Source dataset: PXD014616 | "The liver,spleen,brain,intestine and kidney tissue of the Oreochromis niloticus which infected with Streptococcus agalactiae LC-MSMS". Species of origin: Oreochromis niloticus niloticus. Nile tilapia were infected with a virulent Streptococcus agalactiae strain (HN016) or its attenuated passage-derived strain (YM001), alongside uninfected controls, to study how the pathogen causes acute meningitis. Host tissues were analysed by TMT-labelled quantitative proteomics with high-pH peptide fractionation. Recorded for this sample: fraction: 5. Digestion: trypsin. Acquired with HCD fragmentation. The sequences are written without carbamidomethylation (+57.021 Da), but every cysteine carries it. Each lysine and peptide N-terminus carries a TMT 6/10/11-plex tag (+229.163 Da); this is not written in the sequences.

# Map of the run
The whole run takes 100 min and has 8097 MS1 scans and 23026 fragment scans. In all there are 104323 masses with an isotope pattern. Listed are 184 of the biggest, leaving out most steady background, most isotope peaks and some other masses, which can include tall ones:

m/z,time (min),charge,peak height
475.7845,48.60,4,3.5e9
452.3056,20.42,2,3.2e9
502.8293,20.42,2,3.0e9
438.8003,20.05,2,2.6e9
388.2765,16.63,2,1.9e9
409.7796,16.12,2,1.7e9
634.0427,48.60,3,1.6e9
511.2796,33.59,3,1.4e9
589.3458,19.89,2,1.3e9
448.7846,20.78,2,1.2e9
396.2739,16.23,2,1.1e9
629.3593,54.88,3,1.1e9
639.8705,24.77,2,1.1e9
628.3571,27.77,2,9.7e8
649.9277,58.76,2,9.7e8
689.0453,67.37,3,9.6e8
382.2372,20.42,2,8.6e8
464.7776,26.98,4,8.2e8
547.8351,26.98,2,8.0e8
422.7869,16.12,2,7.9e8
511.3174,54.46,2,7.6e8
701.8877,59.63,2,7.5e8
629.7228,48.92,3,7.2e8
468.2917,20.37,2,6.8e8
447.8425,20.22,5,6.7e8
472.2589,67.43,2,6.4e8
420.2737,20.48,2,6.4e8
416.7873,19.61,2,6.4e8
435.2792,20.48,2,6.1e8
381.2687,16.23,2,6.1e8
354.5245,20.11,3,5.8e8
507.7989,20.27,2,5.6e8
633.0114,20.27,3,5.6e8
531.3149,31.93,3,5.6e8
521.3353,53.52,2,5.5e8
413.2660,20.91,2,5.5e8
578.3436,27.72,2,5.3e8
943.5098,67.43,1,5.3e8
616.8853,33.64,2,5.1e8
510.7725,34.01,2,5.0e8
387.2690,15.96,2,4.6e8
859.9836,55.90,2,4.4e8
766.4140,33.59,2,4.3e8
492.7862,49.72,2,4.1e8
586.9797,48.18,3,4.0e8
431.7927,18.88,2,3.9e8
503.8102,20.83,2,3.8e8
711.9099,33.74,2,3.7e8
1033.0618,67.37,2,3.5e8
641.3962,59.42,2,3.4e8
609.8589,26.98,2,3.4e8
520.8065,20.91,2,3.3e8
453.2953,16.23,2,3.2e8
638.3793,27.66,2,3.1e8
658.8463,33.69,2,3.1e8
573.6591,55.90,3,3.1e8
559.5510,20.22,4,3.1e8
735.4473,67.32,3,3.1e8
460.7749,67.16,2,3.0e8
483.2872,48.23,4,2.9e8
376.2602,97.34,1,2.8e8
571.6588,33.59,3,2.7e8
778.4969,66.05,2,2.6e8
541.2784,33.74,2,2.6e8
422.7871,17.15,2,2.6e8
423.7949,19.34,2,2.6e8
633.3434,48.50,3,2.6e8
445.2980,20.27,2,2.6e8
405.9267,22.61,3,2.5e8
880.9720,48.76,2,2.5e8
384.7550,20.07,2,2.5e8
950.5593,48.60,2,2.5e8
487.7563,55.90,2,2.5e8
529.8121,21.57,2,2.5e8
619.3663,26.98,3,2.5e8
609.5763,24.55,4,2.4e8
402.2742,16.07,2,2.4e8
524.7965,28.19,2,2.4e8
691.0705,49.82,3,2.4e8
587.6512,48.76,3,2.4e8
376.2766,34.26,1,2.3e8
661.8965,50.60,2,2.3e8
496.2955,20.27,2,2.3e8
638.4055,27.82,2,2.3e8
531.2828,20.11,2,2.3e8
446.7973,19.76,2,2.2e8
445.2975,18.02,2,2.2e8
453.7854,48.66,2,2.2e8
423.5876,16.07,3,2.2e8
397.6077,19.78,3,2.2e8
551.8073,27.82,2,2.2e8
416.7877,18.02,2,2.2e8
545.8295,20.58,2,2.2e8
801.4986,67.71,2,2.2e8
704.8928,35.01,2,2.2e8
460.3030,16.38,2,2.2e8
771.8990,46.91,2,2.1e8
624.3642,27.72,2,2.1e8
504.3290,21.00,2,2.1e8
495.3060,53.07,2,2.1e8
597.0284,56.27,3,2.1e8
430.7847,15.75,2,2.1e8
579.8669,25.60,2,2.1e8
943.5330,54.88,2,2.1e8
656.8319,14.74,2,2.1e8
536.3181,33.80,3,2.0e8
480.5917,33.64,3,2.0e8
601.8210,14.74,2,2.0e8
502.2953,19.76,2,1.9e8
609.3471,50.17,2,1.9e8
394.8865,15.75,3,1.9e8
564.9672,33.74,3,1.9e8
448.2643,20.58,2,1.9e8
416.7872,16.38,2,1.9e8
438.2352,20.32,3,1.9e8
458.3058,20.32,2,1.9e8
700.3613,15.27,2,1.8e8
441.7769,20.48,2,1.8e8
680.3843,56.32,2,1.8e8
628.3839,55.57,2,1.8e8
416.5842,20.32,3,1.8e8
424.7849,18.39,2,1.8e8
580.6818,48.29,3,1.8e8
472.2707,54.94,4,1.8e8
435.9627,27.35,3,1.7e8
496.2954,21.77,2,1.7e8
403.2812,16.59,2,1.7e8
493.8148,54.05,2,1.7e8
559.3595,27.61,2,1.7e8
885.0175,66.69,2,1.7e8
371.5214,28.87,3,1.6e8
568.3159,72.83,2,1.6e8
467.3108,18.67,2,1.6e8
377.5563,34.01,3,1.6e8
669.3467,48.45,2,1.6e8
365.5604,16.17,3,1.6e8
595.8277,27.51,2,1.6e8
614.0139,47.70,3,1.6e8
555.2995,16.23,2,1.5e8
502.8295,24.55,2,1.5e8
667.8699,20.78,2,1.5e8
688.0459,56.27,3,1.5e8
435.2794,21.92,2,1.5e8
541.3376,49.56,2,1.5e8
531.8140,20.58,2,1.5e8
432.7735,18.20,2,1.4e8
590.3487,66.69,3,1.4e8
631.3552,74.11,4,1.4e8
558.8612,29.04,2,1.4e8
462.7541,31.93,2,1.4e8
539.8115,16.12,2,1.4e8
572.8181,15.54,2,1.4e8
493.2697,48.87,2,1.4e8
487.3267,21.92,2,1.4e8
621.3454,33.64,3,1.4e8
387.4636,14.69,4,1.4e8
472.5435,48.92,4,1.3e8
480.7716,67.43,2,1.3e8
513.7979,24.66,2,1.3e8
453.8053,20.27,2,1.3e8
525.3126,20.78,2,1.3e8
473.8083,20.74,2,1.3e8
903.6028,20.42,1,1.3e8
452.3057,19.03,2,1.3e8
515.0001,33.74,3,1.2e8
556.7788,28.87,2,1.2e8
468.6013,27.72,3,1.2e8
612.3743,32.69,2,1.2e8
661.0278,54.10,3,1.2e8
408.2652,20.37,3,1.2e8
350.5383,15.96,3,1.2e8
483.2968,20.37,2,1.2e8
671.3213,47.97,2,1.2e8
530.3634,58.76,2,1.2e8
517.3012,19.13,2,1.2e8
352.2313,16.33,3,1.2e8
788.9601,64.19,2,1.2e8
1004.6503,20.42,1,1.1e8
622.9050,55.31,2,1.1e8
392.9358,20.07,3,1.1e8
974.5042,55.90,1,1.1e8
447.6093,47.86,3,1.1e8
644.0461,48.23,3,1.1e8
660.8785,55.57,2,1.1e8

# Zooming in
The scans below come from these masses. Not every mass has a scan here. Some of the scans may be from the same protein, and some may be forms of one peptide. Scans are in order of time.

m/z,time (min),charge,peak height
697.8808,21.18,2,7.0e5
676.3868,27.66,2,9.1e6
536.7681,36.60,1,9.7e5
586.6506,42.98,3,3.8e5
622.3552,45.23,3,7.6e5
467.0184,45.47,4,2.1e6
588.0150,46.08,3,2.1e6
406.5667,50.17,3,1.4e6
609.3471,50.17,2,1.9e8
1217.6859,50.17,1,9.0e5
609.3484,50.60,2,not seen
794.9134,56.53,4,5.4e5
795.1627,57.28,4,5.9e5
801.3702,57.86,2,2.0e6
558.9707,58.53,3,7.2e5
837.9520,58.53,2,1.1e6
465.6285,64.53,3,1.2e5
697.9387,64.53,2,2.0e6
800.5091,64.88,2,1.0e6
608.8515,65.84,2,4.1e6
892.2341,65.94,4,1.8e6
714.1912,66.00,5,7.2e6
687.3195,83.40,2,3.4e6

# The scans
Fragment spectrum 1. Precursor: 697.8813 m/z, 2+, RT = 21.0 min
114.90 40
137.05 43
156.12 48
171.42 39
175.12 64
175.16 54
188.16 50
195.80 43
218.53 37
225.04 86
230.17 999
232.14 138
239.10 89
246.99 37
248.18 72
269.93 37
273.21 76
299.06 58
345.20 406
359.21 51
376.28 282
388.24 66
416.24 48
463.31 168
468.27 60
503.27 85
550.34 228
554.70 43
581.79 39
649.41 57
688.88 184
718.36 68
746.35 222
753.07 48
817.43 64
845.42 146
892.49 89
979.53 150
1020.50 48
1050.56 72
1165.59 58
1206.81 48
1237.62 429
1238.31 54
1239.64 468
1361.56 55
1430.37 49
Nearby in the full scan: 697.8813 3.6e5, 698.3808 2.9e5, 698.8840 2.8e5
Annotated peaks: 376.28: y1, 463.31: y2, 550.34: y3, 649.41: y4, 892.49: y7, 979.53: y8, 1050.56: y9, 345.20: b1, 416.24: b2, 503.27: b3, 746.35: b6, 845.42: b7, 388.24: a2, 718.36: a6, 817.43: a7, 688.88: p-H2O^2, 230.17: whole tag
Assignment: DASGGQ(+0.98)VSSK
Assignment confidence: good
Source protein: Profilin (pfn1, A0A669DI28)

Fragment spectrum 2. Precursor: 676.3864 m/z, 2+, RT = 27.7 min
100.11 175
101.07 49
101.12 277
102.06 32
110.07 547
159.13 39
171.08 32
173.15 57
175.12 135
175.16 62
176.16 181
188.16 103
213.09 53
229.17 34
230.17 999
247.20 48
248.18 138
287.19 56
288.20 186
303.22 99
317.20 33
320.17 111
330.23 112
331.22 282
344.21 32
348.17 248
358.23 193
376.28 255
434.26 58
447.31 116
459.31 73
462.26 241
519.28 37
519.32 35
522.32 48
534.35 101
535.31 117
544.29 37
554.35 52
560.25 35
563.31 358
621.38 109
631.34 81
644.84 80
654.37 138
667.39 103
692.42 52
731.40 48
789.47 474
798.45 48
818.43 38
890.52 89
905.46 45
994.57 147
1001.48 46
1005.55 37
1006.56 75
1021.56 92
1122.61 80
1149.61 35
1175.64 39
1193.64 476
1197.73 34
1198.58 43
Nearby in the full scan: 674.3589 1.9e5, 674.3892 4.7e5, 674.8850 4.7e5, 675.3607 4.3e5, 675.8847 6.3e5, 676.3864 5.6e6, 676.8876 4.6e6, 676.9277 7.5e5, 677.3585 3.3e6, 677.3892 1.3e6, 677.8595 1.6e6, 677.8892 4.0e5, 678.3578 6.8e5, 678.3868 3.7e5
Annotated peaks: 376.28: y1, 447.31: y2, 534.35: y3, 621.38: y4, 692.42: y5, 789.47: y6, 890.52: y7, 1021.56: y8, 331.22: b1, 462.26: b2, 563.31: b3, 731.40: b5, 818.43: b6, 905.46: b7, 303.22: a1, 434.26: a2, 535.31: a3, 667.39: p-H2O^2, 230.17: whole tag
Assignment: TMTPASSAK
Assignment confidence: firm
Source protein: Dihydropyrimidinase-related protein 2 (dpysl2b, I3K5K8)

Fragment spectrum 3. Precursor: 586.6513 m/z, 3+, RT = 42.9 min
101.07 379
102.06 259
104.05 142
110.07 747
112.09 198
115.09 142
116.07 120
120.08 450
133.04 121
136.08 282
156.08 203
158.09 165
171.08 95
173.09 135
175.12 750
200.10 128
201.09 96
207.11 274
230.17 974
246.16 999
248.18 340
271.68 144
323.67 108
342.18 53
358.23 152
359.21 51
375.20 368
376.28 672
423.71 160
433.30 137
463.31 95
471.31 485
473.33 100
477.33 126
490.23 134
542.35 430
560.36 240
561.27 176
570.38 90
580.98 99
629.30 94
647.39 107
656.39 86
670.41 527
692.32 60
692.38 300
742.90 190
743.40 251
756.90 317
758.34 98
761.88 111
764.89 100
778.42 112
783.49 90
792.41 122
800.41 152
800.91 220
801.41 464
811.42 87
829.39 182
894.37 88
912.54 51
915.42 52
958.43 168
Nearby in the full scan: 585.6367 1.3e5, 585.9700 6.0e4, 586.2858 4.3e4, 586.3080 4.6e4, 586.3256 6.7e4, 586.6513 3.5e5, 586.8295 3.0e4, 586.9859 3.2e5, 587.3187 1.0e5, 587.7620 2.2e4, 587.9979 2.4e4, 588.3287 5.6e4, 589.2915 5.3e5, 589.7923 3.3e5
Annotated peaks: 175.12: y1, 246.16: y2, 375.20: y3, 490.23: y4, 323.67: y5^2, 423.71: y7^2, 358.23: b2, 471.31: b3, 542.35: b4, 670.41: b5, 783.49: b6, 912.54: b7, 692.38: b11^2, 756.90: b12^2, 792.41: b13^2, 158.09: y1-NH3, 629.30: y5-NH3, 758.34: y6-NH3, 829.39: y7-NH3, 958.43: y8-NH3, 101.07: immonium Q, 102.06: immonium E, 112.09: immonium R-NH3, 230.17: whole tag
Assignment: GALAQLEAERDEAR
Assignment confidence: firm
Source protein: Golgin A2 (GOLGA2, I3J3V7)

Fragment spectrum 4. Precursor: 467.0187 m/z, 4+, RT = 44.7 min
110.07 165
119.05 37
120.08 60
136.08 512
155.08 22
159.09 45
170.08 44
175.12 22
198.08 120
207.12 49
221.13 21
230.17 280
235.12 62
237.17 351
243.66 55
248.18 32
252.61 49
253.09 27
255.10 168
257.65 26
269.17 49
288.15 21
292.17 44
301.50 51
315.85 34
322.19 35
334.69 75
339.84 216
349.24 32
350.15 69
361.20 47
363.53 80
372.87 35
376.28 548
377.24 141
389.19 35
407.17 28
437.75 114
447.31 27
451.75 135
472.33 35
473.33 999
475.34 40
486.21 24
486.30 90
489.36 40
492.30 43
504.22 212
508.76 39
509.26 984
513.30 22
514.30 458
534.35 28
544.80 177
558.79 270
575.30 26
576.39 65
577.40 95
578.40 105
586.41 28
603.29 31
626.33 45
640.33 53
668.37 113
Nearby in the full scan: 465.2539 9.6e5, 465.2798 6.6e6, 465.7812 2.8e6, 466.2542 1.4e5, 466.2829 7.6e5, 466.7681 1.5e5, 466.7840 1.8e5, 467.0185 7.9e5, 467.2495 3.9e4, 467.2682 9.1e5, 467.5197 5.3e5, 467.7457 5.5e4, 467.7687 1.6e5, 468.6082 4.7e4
Annotated peaks: 376.28: y1, 473.33: y2, 237.17: y2^2, 586.41: y3, 377.24: b1, 514.30: b2, 257.65: b2^2, 668.37: b4, 334.69: b4^2, 451.75: b6^2, 301.50: b6^3, 509.26: b7^2, 339.84: b7^3, 558.79: b8^2, 372.87: b8^3, 640.33: b9^2, 349.24: a1, 486.30: a2, 155.08: int(PG), 207.12: int(HP-CO), 235.12: int(HP), 253.09: int(HD), 350.15: int(PHD), 389.19: int(HPGP), 407.17: int(GPHD), 504.22: int(PGPHD), 603.29: int(PGPHDV), 110.07: immonium H, 120.08: immonium F, 136.08: immonium Y, 230.17: whole tag
Assignment: FHPGPHDVYLPK
Assignment confidence: firm
Source protein: Aspartate aminotransferase (GOT2, A0A669C215)

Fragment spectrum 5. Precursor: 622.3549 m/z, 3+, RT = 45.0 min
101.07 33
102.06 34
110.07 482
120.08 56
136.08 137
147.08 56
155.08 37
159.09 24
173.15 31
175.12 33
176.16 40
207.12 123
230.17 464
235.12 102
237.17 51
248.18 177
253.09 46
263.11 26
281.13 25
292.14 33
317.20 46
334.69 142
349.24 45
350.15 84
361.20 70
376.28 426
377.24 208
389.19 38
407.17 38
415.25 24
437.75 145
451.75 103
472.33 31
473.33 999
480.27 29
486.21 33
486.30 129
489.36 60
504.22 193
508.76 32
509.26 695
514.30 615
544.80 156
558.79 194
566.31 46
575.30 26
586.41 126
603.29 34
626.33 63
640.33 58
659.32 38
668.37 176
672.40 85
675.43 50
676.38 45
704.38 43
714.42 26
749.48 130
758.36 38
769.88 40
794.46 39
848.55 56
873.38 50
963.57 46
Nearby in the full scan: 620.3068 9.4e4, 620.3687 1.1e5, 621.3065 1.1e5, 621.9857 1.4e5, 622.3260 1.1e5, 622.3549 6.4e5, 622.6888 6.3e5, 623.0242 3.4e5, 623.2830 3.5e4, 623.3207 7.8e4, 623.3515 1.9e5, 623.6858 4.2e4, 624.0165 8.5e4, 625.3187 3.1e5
The same neutral mass as scan 4, in a different charge state and at about the same time. Recurring here: scan 4's b6^2, b7^2, b8^2, b9^2, y1, y2, y2^2 and y3.
Annotated peaks: 376.28: y1, 473.33: y2, 237.17: y2^2, 586.41: y3, 749.48: y4, 848.55: y5, 963.57: y6, 676.38: y10^2, 377.24: b1, 514.30: b2, 668.37: b4, 334.69: b4^2, 451.75: b6^2, 509.26: b7^2, 558.79: b8^2, 640.33: b9^2, 349.24: a1, 486.30: a2, 155.08: int(PG), 207.12: int(HP-CO), 235.12: int(HP), 253.09: int(HD), 292.14: int(HPG), 350.15: int(PHD), 389.19: int(HPGP), 407.17: int(GPHD), 504.22: int(PGPHD), 603.29: int(PGPHDV), 110.07: immonium H, 120.08: immonium F, 136.08: immonium Y, 230.17: whole tag
Assignment: FHPGPHDVYLPK
Assignment confidence: firm
Source protein: Aspartate aminotransferase (GOT2, A0A669C215)

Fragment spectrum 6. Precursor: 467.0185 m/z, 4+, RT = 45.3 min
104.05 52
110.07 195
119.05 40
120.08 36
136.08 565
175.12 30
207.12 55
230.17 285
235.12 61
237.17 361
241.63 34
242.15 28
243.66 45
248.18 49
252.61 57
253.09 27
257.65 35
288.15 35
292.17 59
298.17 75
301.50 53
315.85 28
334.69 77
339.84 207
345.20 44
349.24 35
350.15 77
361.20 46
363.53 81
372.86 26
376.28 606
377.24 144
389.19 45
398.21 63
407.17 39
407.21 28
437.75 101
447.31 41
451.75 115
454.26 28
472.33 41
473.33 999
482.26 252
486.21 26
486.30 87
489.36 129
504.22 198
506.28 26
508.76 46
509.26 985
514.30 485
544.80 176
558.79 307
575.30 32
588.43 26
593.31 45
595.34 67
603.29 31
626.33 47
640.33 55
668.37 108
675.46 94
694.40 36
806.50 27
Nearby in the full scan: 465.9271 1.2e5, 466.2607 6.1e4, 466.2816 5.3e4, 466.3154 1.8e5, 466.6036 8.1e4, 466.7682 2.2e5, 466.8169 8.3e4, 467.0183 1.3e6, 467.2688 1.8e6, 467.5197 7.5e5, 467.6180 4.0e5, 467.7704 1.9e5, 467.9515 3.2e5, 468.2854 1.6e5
The same precursor as scan 4. The peaks in common include that scan's b7^2, b7^3, b8^2, b8^3, b9^2, y1, y2 and y2^2.
Annotated peaks: 376.28: y1, 473.33: y2, 237.17: y2^2, 377.24: b1, 514.30: b2, 257.65: b2^2, 668.37: b4, 334.69: b4^2, 451.75: b6^2, 301.50: b6^3, 509.26: b7^2, 339.84: b7^3, 558.79: b8^2, 372.86: b8^3, 640.33: b9^2, 349.24: a1, 486.30: a2, 207.12: int(HP-CO), 235.12: int(HP), 253.09: int(HD), 350.15: int(PHD), 389.19: int(HPGP), 407.17: int(GPHD), 504.22: int(PGPHD), 603.29: int(PGPHDV), 110.07: immonium H, 120.08: immonium F, 136.08: immonium Y, 230.17: whole tag
Assignment: FHPGPHDVYLPK
Assignment confidence: firm
Source protein: Aspartate aminotransferase (GOT2, A0A669C215)

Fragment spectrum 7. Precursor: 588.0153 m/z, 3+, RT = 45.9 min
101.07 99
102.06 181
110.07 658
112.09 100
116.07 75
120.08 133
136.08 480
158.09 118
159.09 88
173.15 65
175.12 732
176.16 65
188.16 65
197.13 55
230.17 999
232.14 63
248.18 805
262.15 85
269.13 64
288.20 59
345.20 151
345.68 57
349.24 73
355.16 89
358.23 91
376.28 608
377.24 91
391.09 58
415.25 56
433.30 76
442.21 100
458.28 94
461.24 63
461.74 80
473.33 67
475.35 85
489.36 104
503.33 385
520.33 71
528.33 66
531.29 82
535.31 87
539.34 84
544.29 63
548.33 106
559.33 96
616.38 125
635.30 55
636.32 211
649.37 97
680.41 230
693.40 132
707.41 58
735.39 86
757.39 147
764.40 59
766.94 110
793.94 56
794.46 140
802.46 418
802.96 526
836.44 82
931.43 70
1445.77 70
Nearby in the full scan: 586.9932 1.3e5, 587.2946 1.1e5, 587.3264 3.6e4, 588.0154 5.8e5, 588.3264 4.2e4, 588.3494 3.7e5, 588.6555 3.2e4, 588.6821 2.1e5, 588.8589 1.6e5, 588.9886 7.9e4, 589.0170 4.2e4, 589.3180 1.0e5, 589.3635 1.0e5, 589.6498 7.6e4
Annotated peaks: 175.12: y1, 531.29: y4, 757.39: y6, 693.40: y10^2, 377.24: b1, 535.31: b3, 503.33: b5^2, 616.38: b7^2, 680.41: b8^2, 158.09: y1-NH3, 349.24: a1, 355.16: int(PEQ), 101.07: immonium Q, 102.06: immonium E, 112.09: immonium R-NH3, 120.08: immonium F, 230.17: whole tag
Assignment: FTGLKPEQVER
Assignment confidence: firm
Source protein: Aspartate aminotransferase (GOT2, A0A669C215)

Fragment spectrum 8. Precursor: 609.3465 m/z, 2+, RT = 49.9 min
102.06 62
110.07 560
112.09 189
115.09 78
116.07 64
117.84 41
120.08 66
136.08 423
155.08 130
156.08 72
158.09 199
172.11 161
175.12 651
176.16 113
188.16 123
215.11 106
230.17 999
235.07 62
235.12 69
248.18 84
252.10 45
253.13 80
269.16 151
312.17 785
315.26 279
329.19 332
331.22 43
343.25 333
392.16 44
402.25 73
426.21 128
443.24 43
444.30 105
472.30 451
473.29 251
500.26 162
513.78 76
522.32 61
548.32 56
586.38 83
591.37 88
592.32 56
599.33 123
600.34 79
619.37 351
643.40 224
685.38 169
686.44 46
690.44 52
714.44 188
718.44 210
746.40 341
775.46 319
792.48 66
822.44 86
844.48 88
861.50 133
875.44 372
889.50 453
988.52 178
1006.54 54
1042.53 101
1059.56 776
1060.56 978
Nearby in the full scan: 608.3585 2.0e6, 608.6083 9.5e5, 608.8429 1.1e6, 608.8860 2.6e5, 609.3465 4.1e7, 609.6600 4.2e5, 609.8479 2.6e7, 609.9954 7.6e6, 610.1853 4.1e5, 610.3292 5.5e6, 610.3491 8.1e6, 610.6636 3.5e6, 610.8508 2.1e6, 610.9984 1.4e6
Annotated peaks: 175.12: y1, 329.19: y3, 443.24: y4, 500.26: y5, 599.33: y6, 746.40: y7, 875.44: y8, 343.25: b1, 472.30: b2, 619.37: b3, 718.44: b4, 775.46: b5, 889.50: b6, 158.09: y1-NH3, 215.11: y2-NH3, 312.17: y3-NH3, 426.21: y4-NH3, 315.26: a1, 444.30: a2, 591.37: a3, 690.44: a4, 861.50: a6, 600.34: p-H2O^2, 155.08: int(PG), 102.06: immonium E, 112.09: immonium R-NH3, 120.08: immonium F, 230.17: whole tag
Assignment: LEFVGNPGR
Assignment confidence: firm
Source protein: Myelin protein zero (MPZ, A0A669DFL8)

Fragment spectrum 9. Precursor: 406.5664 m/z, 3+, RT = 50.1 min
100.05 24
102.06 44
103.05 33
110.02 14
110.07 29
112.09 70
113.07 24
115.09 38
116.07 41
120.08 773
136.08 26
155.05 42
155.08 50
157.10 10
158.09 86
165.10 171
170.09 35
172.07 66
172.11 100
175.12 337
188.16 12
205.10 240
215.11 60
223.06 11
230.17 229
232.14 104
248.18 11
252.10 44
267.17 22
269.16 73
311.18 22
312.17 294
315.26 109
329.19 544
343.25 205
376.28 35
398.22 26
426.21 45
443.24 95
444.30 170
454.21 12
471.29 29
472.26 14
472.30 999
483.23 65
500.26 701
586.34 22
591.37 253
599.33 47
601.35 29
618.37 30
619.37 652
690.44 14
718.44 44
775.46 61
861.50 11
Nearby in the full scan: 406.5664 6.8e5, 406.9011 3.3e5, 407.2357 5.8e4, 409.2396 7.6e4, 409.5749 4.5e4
The same neutral mass as scan 8, at another charge and at about the same time. Shared peaks include scan 8's b3, b4, b5, y1, y3, y4, y5 and y6.
Annotated peaks: 175.12: y1, 232.14: y2, 329.19: y3, 165.10: y3^2, 443.24: y4, 500.26: y5, 599.33: y6, 343.25: b1, 472.30: b2, 619.37: b3, 718.44: b4, 775.46: b5, 158.09: y1-NH3, 215.11: y2-NH3, 311.18: y3-H2O, 312.17: y3-NH3, 426.21: y4-NH3, 483.23: y5-NH3, 601.35: b3-H2O, 315.26: a1, 444.30: a2, 591.37: a3, 690.44: a4, 155.08: int(PG), 157.10: int(VG), 172.07: int(GN), 102.06: immonium E, 112.09: immonium R-NH3, 120.08: immonium F, 230.17: whole tag
Assignment: LEFVGNPGR
Assignment confidence: firm
Source protein: Myelin protein zero (MPZ, A0A669DFL8)

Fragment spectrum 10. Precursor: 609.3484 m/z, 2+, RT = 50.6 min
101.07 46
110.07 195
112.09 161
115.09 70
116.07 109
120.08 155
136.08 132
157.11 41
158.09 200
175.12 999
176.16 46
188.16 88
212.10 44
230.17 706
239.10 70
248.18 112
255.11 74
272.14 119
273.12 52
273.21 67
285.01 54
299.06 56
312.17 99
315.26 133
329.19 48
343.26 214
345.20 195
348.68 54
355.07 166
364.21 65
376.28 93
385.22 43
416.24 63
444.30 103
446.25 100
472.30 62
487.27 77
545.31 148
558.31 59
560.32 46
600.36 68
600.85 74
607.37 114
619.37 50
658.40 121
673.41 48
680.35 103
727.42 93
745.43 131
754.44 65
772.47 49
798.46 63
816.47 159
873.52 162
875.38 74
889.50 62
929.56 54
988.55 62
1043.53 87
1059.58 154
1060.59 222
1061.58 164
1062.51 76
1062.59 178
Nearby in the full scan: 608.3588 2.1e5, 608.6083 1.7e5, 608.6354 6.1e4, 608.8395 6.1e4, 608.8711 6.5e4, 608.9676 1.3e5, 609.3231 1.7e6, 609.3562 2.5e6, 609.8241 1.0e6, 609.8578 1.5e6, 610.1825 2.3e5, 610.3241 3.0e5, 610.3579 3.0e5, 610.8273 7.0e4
The same precursor as scan 8. Shared peaks include that scan's b1, b2, b3, b6, y1 and y3.
Annotated peaks: 175.12: y1, 329.19: y3, 343.26: b1, 472.30: b2, 619.37: b3, 889.50: b6, 157.11: y1-H2O, 158.09: y1-NH3, 312.17: y3-NH3, 315.26: a1, 444.30: a2, 112.09: immonium R-NH3, 120.08: immonium F, 230.17: whole tag
Assignment: LEFVGNPGR
Assignment confidence: good
Source protein: Myelin protein zero (MPZ, A0A669DFL8)
Probably mixed in: DTVLSALNR, charge 2, m/z 609.36; its peaks: 446.25: b2, 545.31: b3, 658.40: b4, 745.43: b5, 772.47: y7, 816.47: b6, 873.52: y8, 929.56: b7

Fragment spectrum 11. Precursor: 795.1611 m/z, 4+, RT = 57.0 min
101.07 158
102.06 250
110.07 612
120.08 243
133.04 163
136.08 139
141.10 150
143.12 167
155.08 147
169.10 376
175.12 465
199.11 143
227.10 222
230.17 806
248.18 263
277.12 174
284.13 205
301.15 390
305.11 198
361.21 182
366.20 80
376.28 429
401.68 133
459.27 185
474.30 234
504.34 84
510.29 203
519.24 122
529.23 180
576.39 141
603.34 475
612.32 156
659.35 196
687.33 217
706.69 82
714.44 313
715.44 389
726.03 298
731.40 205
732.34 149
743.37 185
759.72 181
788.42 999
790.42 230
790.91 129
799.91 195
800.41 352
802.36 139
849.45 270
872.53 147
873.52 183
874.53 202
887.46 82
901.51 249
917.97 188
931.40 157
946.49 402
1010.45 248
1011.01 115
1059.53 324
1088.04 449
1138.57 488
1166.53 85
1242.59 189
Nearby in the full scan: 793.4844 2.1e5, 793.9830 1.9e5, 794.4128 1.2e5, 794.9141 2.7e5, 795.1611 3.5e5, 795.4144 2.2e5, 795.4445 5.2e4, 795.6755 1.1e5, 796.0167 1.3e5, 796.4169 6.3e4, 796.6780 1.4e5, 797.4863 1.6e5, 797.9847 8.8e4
Annotated peaks: 175.12: y1, 459.27: y4, 659.35: y6, 887.46: y8, 1242.59: y11, 743.37: y13^2, 799.91: y14^2, 849.45: y15^2, 917.97: y16^2, 612.32: y16^3, 946.49: y17^2, 1011.01: y18^2, 1059.53: y19^2, 706.69: y19^3, 1088.04: y20^2, 1138.57: y21^2, 361.21: b1, 474.30: b2, 603.34: b3, 731.40: b4, 788.42: b5, 901.51: b6, 790.91: y14-H2O^2, 790.42: p-H2O^4, 155.08: int(GP), 199.11: int(PE-CO), 227.10: int(PE), 284.13: int(GPE), 101.07: immonium Q, 102.06: immonium E, 110.07: immonium H, 230.17: whole tag, 800.41: y14^2 M+1
Assignment: MLEQGITGPEGHVLSRPEEVEAEAVNR isolated at M+1
Assignment confidence: firm
Source protein: Dihydropyrimidinase-related protein 2 (dpysl2b, I3K5K8)

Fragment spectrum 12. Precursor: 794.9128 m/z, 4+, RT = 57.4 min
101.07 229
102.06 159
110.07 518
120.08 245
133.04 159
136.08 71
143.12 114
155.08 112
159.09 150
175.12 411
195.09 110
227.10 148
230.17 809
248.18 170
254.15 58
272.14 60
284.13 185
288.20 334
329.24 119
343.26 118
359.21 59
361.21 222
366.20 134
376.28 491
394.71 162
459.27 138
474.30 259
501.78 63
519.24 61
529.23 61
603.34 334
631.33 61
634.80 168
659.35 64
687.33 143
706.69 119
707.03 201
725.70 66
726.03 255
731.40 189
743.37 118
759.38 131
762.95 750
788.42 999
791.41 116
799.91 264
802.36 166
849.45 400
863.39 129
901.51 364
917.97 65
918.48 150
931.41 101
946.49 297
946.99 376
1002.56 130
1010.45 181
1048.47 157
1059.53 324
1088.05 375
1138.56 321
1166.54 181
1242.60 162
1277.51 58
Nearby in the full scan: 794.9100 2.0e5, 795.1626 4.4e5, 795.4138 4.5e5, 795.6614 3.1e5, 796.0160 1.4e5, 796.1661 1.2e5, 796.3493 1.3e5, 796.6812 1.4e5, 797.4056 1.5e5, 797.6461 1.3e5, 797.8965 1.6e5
Annotated peaks: 175.12: y1, 459.27: y4, 659.35: y6, 1242.60: y11, 743.37: y13^2, 799.91: y14^2, 849.45: y15^2, 917.97: y16^2, 946.49: y17^2, 631.33: y17^3, 1059.53: y19^2, 706.69: y19^3, 1088.05: y20^2, 725.70: y20^3, 1138.56: y21^2, 759.38: y21^3, 361.21: b1, 474.30: b2, 603.34: b3, 731.40: b4, 788.42: b5, 901.51: b6, 1002.56: b7, 272.14: y2-NH3, 791.41: y14-NH3^2, 155.08: int(GP), 195.09: int(GH), 227.10: int(PE), 284.13: int(GPE), 101.07: immonium Q, 102.06: immonium E, 110.07: immonium H, 230.17: whole tag, 707.03: y19^3 M+1, 946.99: y17^2 M+1
Assignment: MLEQGITGPEGHVLSRPEEVEAEAVNR
Assignment confidence: firm
Source protein: Dihydropyrimidinase-related protein 2 (dpysl2b, I3K5K8)

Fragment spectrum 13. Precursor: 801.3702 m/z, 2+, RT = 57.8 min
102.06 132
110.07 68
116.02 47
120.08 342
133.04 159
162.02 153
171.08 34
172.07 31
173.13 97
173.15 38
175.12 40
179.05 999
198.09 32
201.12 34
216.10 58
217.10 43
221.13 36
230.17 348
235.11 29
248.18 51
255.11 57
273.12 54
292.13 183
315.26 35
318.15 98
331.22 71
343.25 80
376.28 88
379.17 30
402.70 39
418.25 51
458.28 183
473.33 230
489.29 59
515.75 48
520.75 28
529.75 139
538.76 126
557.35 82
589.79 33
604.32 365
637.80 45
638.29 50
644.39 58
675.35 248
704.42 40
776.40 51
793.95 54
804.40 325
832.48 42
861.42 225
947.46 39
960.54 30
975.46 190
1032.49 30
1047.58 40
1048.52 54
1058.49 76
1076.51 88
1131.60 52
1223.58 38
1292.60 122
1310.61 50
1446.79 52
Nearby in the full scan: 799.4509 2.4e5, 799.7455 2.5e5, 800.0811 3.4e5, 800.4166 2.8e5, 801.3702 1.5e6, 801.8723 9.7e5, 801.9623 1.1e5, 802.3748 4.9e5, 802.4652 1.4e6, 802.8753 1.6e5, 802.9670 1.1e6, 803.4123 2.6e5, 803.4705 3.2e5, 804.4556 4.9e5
Annotated peaks: 179.05: y1, 292.13: y2, 379.17: y3, 331.22: b1, 418.25: b2, 489.29: b3, 604.32: b4, 675.35: b5, 804.40: b6, 861.42: b7, 975.46: b8, 1076.51: b9, 1223.58: b10, 1310.61: b11, 1058.49: b9-H2O, 1292.60: b11-H2O, 776.40: a6, 947.46: a8, 1048.52: a9, 172.07: int(GN), 173.13: int(SI-CO), 198.09: int(NT-H2O), 201.12: int(SI), 216.10: int(NT), 217.10: int(FS-H2O), 235.11: int(FS), 255.11: int(GNT-H2O), 273.12: int(GNT), 102.06: immonium E, 120.08: immonium F, 133.04: immonium C(cam), 230.17: whole tag
Assignment: TSADAEGNTFSIC
Assignment confidence: firm
Source protein: Profilin (pfn1, A0A669DI28)

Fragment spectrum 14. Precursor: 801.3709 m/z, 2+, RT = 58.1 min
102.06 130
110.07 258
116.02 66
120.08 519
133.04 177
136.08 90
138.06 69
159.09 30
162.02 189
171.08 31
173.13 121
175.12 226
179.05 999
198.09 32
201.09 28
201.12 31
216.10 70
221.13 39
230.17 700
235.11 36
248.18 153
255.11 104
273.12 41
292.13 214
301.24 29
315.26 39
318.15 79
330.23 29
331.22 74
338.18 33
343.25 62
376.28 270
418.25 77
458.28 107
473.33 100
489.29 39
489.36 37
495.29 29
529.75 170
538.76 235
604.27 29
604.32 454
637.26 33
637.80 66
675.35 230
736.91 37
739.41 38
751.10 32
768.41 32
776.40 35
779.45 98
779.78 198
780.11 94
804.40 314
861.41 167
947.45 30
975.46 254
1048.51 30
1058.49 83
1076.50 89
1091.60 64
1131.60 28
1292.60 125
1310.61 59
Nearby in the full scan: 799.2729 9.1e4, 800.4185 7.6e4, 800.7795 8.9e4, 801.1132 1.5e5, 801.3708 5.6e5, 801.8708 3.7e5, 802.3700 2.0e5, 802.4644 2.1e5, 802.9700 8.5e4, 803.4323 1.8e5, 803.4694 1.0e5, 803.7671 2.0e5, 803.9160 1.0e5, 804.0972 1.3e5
Same precursor as scan 13 and at about the same time. The peaks in common include scan 13's b5, b6, b7, b8, b9, b11, y1 and y2.
Annotated peaks: 179.05: y1, 292.13: y2, 331.22: b1, 418.25: b2, 489.29: b3, 604.32: b4, 675.35: b5, 804.40: b6, 861.41: b7, 975.46: b8, 1076.50: b9, 1310.61: b11, 1058.49: b9-H2O, 1292.60: b11-H2O, 776.40: a6, 1048.51: a9, 173.13: int(SI-CO), 198.09: int(NT-H2O), 201.09: int(AE), 201.12: int(SI), 216.10: int(NT), 235.11: int(FS), 255.11: int(GNT-H2O), 273.12: int(GNT), 102.06: immonium E, 120.08: immonium F, 133.04: immonium C(cam), 230.17: whole tag
Assignment: TSADAEGNTFSIC
Assignment confidence: firm
Source protein: Profilin (pfn1, A0A669DI28)

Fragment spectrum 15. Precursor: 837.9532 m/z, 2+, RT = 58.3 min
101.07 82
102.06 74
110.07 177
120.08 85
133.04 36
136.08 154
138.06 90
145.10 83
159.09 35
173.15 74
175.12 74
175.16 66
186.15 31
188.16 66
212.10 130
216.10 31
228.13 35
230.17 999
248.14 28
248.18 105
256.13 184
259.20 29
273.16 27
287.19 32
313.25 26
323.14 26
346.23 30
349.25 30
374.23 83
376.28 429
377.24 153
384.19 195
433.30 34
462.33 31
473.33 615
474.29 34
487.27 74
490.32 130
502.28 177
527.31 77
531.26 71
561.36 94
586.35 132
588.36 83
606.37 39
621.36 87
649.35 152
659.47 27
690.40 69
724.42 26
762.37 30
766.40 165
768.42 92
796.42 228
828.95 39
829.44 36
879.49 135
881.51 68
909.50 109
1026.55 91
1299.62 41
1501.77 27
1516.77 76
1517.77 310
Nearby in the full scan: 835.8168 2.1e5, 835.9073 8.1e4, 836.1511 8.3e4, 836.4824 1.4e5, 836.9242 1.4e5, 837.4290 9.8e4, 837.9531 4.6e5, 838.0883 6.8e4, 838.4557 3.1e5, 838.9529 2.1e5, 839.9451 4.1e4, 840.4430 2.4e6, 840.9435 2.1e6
Annotated peaks: 376.28: y1, 606.37: y3, 766.40: y4, 879.49: y5, 1026.55: y6, 287.19: b1, 374.23: b2, 502.28: b3, 649.35: b4, 796.42: b5, 909.50: b6, 1299.62: b9, 588.36: y3-H2O, 259.20: a1, 346.23: a2, 474.29: a3, 621.36: a4, 768.42: a5, 881.51: a6, 828.95: p-H2O^2, 829.44: p-NH3^2, 101.07: immonium Q, 102.06: immonium E, 120.08: immonium F, 133.04: immonium C(cam), 230.17: whole tag
Assignment: GSQFFICTEK
Assignment confidence: firm
Source protein: Peptidyl-prolyl cis-trans isomerase (ppiaa, I3IW09)

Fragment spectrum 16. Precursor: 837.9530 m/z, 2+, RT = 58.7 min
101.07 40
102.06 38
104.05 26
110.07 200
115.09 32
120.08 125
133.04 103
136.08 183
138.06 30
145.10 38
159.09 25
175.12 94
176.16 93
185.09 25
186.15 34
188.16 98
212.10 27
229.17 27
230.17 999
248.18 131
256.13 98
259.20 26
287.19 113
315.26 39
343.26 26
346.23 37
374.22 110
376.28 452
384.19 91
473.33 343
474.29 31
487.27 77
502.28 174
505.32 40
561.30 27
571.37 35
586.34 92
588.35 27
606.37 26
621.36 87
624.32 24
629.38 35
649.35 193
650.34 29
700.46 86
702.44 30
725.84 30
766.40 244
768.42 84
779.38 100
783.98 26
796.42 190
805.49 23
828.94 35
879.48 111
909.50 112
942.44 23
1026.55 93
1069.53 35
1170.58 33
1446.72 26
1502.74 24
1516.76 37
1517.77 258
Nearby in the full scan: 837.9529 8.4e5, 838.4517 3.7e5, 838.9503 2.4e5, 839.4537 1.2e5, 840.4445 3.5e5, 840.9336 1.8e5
The same precursor as scan 15 and at about the same time. The peaks in common include that scan's b4, b5, b6, y1, y3, y4, y5 and y6.
Annotated peaks: 376.28: y1, 505.32: y2, 606.37: y3, 766.40: y4, 879.48: y5, 1026.55: y6, 287.19: b1, 374.22: b2, 502.28: b3, 649.35: b4, 796.42: b5, 909.50: b6, 1069.53: b7, 1170.58: b8, 588.35: y3-H2O, 259.20: a1, 346.23: a2, 474.29: a3, 621.36: a4, 768.42: a5, 828.94: p-H2O^2, 101.07: immonium Q, 102.06: immonium E, 120.08: immonium F, 133.04: immonium C(cam), 230.17: whole tag
Assignment: GSQFFICTEK
Assignment confidence: firm
Source protein: Peptidyl-prolyl cis-trans isomerase (ppiaa, I3IW09)

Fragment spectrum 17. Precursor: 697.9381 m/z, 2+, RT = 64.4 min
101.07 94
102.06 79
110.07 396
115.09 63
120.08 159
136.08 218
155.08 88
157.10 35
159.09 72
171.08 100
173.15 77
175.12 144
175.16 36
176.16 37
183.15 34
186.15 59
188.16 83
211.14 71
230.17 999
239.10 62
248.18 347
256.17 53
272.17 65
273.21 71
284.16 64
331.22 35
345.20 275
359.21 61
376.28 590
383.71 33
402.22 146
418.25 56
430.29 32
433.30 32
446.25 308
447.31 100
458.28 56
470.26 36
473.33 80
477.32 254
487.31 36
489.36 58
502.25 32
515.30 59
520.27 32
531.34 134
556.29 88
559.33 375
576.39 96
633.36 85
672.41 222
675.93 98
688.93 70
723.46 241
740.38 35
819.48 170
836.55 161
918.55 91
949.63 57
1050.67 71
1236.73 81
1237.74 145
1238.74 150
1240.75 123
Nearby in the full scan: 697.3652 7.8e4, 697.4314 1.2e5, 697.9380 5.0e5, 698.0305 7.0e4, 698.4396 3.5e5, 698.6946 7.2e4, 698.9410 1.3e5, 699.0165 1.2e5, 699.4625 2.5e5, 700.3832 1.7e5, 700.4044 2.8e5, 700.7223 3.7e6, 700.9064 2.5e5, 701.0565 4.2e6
Annotated peaks: 376.28: y1, 477.32: y2, 576.39: y3, 723.46: y4, 836.55: y5, 949.63: y6, 1050.67: y7, 345.20: b1, 446.25: b2, 559.33: b3, 672.41: b4, 819.48: b5, 918.55: b6, 418.25: a2, 531.34: a3, 688.93: p-H2O^2, 120.08: immonium F, 230.17: whole tag
Assignment: DTIIFVTK
Assignment confidence: firm
Source protein: Coiled-coil-helix-coiled-coil-helix domain containing 4b (CHCHD4, A0A669ETH3)

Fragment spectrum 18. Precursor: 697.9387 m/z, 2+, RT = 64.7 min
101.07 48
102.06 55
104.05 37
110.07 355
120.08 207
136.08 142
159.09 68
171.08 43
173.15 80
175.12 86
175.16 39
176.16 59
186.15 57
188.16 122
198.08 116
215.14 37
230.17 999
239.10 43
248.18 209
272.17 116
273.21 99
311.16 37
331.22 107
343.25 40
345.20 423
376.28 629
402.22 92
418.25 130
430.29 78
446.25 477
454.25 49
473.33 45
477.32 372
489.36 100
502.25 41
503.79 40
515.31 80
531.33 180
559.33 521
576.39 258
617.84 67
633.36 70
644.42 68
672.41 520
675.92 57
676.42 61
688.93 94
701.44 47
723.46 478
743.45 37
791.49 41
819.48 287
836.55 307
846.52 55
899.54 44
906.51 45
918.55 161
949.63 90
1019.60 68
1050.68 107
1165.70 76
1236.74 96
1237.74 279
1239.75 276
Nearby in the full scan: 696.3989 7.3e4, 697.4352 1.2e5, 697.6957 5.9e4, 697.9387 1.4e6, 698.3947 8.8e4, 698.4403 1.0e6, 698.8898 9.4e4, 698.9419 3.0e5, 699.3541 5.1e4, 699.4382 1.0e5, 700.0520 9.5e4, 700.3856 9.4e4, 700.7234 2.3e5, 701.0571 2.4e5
Same precursor as scan 17 and at about the same time. Shared peaks include scan 17's b6, y1, y2, y3, y4, y5, y6 and y7.
Annotated peaks: 376.28: y1, 477.32: y2, 576.39: y3, 723.46: y4, 836.55: y5, 949.63: y6, 1050.68: y7, 345.20: b1, 446.25: b2, 559.33: b3, 672.41: b4, 819.48: b5, 918.55: b6, 1019.60: b7, 418.25: a2, 531.33: a3, 644.42: a4, 791.49: a5, 688.93: p-H2O^2, 215.14: int(TI), 120.08: immonium F, 230.17: whole tag
Assignment: DTIIFVTK
Assignment confidence: firm
Source protein: Coiled-coil-helix-coiled-coil-helix domain containing 4b (CHCHD4, A0A669ETH3)

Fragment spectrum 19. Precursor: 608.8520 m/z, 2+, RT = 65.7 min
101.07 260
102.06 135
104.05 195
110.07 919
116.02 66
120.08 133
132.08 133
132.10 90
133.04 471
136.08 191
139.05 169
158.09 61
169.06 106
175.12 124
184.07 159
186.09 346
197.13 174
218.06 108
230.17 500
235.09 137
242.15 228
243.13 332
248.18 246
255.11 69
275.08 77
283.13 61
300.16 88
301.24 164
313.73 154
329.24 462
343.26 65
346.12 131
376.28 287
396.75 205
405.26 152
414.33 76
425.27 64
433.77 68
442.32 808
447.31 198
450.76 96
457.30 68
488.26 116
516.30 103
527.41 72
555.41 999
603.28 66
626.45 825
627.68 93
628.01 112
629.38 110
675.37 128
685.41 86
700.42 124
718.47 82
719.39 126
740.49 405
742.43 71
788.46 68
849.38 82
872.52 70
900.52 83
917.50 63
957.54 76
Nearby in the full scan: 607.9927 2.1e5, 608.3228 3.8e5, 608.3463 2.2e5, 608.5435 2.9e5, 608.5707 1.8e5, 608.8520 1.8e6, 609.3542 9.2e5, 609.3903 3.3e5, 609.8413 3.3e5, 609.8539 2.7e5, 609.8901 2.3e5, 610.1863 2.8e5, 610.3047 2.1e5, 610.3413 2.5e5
Annotated peaks: 132.10: y1, 329.24: b1, 442.32: b2, 555.41: b3, 626.45: b4, 740.49: b5, 900.52: b6, 957.54: b7, 242.15: y2-H2O, 243.13: y2-NH3, 300.16: y3-NH3, 301.24: a1, 414.33: a2, 527.41: a3, 872.52: a6, 346.12: int(ANC), 101.07: immonium Q, 133.04: immonium C(cam), 230.17: whole tag
Assignment: VIIANCGQL
Assignment confidence: firm
Source protein: Peptidyl-prolyl cis-trans isomerase (ppiaa, I3IW09)

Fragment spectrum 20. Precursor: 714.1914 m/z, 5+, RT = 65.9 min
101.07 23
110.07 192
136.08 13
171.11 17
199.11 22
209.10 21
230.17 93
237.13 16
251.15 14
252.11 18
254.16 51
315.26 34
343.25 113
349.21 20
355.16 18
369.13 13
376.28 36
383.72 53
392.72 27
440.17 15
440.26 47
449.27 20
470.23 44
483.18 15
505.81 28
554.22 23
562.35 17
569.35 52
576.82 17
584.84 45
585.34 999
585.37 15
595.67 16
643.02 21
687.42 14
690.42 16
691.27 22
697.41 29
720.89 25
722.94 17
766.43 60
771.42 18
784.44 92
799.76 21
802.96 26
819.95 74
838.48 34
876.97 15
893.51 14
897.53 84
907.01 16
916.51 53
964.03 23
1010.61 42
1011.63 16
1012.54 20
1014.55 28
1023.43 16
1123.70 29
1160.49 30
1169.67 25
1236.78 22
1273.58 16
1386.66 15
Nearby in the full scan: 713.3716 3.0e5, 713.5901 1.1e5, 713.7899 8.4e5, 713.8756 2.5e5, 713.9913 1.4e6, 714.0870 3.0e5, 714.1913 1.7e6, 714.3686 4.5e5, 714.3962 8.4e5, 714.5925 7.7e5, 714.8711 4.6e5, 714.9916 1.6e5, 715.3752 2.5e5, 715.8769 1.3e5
Annotated peaks: 376.28: y1, 562.35: y2, 690.42: y3, 916.51: y5, 1169.67: y7, 585.34: y7^2, 720.89: y10^2, 771.42: y11^2, 819.95: y12^2, 876.97: y13^2, 343.25: b1, 569.35: b3, 697.41: b4, 784.44: b5, 897.53: b6, 1010.61: b7, 1123.70: b8, 1236.78: b9, 687.42: b10^2, 722.94: b11^2, 802.96: b12^2, 838.48: b13^2, 907.01: b14^2, 964.03: b15^2, 643.02: b15^3, 576.82: y7-NH3^2, 766.43: b5-H2O, 315.26: a1, 171.11: int(PT-CO), 199.11: int(PT), 209.10: int(HA), 251.15: int(LH), 252.11: int(HN), 254.16: int(PR), 355.16: int(PEQ), 369.13: int(HAC), 440.17: int(HACA), 470.23: int(PTGVD), 483.18: int(CAHN), 101.07: immonium Q, 110.07: immonium H, 230.17: whole tag
Assignment: IPEQSIILLHACAHNPTGVDPRPEQWK isolated at M+2
Assignment confidence: firm
Source protein: Aspartate aminotransferase (GOT2, A0A669C215)

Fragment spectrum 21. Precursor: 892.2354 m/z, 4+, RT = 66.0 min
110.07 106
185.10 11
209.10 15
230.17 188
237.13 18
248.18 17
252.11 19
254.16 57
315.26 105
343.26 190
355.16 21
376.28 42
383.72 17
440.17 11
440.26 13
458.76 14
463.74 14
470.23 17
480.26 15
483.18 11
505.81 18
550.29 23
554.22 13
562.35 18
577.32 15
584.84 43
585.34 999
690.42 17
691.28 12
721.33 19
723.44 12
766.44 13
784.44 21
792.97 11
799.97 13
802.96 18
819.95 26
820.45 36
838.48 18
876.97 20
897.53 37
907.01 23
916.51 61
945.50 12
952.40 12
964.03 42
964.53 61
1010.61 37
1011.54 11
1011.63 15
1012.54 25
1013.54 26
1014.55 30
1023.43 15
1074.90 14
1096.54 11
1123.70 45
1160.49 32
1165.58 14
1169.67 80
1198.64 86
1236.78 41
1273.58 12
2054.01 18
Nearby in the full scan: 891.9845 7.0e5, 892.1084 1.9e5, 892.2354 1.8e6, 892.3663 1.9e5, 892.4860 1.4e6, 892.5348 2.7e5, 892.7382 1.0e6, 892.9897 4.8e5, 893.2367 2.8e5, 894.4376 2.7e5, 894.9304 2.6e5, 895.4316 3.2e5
Annotated peaks: 376.28: y1, 562.35: y2, 690.42: y3, 916.51: y5, 458.76: y5^2, 1169.67: y7, 585.34: y7^2, 819.95: y12^2, 876.97: y13^2, 945.50: y14^2, 1096.54: y17^2, 1074.90: y26^3, 343.26: b1, 784.44: b5, 897.53: b6, 1010.61: b7, 1123.70: b8, 1236.78: b9, 802.96: b12^2, 838.48: b13^2, 907.01: b14^2, 964.03: b15^2, 1198.64: b20^2, 766.44: b5-H2O, 315.26: a1, 209.10: int(HA), 252.11: int(HN), 254.16: int(PR), 355.16: int(PEQ), 440.17: int(HACA), 470.23: int(PTGVD), 480.26: int(PRPE), 483.18: int(CAHN), 110.07: immonium H, 230.17: whole tag, 820.45: y12^2 M+1, 964.53: b15^2 M+1
Assignment: IPEQSIILLHACAHNPTGVDPRPEQWK isolated at M+1
Assignment confidence: firm
Source protein: Aspartate aminotransferase (GOT2, A0A669C215)

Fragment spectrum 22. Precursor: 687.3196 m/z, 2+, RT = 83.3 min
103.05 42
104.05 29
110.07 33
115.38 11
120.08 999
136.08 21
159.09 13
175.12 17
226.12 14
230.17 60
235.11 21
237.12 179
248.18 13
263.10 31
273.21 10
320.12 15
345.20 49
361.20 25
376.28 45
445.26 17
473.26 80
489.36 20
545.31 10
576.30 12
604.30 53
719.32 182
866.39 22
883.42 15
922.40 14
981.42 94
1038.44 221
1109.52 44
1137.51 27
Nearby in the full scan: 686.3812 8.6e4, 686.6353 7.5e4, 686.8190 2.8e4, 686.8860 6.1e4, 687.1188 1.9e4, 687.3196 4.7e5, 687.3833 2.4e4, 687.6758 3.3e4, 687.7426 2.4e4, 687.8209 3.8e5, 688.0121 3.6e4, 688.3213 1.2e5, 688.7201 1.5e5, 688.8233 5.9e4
Annotated peaks: 237.12: y2, 345.20: b1, 473.26: b2, 604.30: b3, 719.32: b4, 866.39: b5, 981.42: b6, 1038.44: b7, 1137.51: b8, 445.26: a2, 576.30: a3, 1109.52: a8, 235.11: int(DF-CO), 263.10: int(DF), 320.12: int(FDG), 104.05: immonium M, 120.08: immonium F, 230.17: whole tag
Assignment: DQMDFDGVFA
Assignment confidence: firm
Source protein: Profilin (pfn1, A0A669DI28)

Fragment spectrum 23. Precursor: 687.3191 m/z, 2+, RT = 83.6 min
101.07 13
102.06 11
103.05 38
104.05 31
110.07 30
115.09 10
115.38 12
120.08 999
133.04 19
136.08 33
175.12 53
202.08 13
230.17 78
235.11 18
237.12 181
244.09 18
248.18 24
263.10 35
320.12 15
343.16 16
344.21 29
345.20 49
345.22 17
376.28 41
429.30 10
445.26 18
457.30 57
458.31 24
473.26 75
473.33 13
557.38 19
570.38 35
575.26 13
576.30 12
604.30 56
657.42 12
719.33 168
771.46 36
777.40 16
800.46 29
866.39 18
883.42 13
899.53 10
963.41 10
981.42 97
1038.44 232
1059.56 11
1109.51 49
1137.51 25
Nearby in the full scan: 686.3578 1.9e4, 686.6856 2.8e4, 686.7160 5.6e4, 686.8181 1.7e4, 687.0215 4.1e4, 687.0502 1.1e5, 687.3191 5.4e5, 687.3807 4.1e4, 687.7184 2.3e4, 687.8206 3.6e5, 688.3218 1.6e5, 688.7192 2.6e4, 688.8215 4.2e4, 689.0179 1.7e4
The same precursor as scan 22 and at about the same time. The peaks in common include scan 22's b2, b3, b4, b5, b6, b7, b8 and y2.
Annotated peaks: 237.12: y2, 345.20: b1, 473.26: b2, 604.30: b3, 719.33: b4, 866.39: b5, 981.42: b6, 1038.44: b7, 1137.51: b8, 963.41: b6-H2O, 445.26: a2, 576.30: a3, 1109.51: a8, 235.11: int(DF-CO), 263.10: int(DF), 320.12: int(FDG), 101.07: immonium Q, 104.05: immonium M, 120.08: immonium F, 230.17: whole tag
Assignment: DQMDFDGVFA
Assignment confidence: firm
Source protein: Profilin (pfn1, A0A669DI28)

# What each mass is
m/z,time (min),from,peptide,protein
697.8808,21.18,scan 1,DASGGQ(+0.98)VSSK,pfn1
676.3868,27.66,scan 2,TMTPASSAK,dpysl2b
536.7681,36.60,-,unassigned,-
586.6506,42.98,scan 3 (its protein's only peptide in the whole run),GALAQLEAERDEAR,GOLGA2 (rests on one peptide)
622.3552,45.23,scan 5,FHPGPHDVYLPK,GOT2
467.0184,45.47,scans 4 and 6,FHPGPHDVYLPK,GOT2
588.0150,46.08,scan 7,FTGLKPEQVER,GOT2
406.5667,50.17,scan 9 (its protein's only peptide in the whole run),LEFVGNPGR,MPZ (rests on one peptide)
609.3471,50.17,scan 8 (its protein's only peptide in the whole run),LEFVGNPGR,MPZ (rests on one peptide)
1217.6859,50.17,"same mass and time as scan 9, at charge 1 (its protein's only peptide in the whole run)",LEFVGNPGR,MPZ (rests on one peptide)
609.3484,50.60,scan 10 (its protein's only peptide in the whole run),LEFVGNPGR,MPZ (rests on one peptide)
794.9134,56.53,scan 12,MLEQGITGPEGHVLSRPEEVEAEAVNR,dpysl2b
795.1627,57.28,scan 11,MLEQGITGPEGHVLSRPEEVEAEAVNR isolated at M+1,dpysl2b
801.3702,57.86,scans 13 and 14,TSADAEGNTFSIC,pfn1
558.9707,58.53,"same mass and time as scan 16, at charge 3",GSQFFICTEK,ppiaa
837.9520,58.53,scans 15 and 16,GSQFFICTEK,ppiaa
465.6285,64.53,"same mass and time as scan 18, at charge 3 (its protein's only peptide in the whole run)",DTIIFVTK,CHCHD4 (rests on one peptide)
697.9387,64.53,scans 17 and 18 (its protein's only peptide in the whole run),DTIIFVTK,CHCHD4 (rests on one peptide)
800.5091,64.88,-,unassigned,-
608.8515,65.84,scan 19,VIIANCGQL,ppiaa
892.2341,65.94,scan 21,IPEQSIILLHACAHNPTGVDPRPEQWK isolated at M+1,GOT2
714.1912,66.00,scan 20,IPEQSIILLHACAHNPTGVDPRPEQWK isolated at M+2,GOT2
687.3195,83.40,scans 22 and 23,DQMDFDGVFA,pfn1

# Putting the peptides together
- Scans 1, 13, 14, 22 and 23: 3 peptides of Profilin (pfn1, A0A669DI28). These scans cover residues 78-87, 92-104 and 120-129 of its 142 residues.
- Scans 2, 11 and 12: 2 peptides of Dihydropyrimidinase-related protein 2 (dpysl2b, I3K5K8). These scans cover residues 288-314 and 588-596 of its 648 residues.
- Scans 4, 5, 6, 7, 20 and 21: 3 peptides of Aspartate aminotransferase (GOT2, A0A669C215). These scans cover residues 146-157, 199-225 and 381-391 of its 449 residues.
- Scans 15, 16 and 19: 2 peptides of Peptidyl-prolyl cis-trans isomerase (ppiaa, I3IW09). These scans cover residues 109-118 and 156-164 of its 164 residues.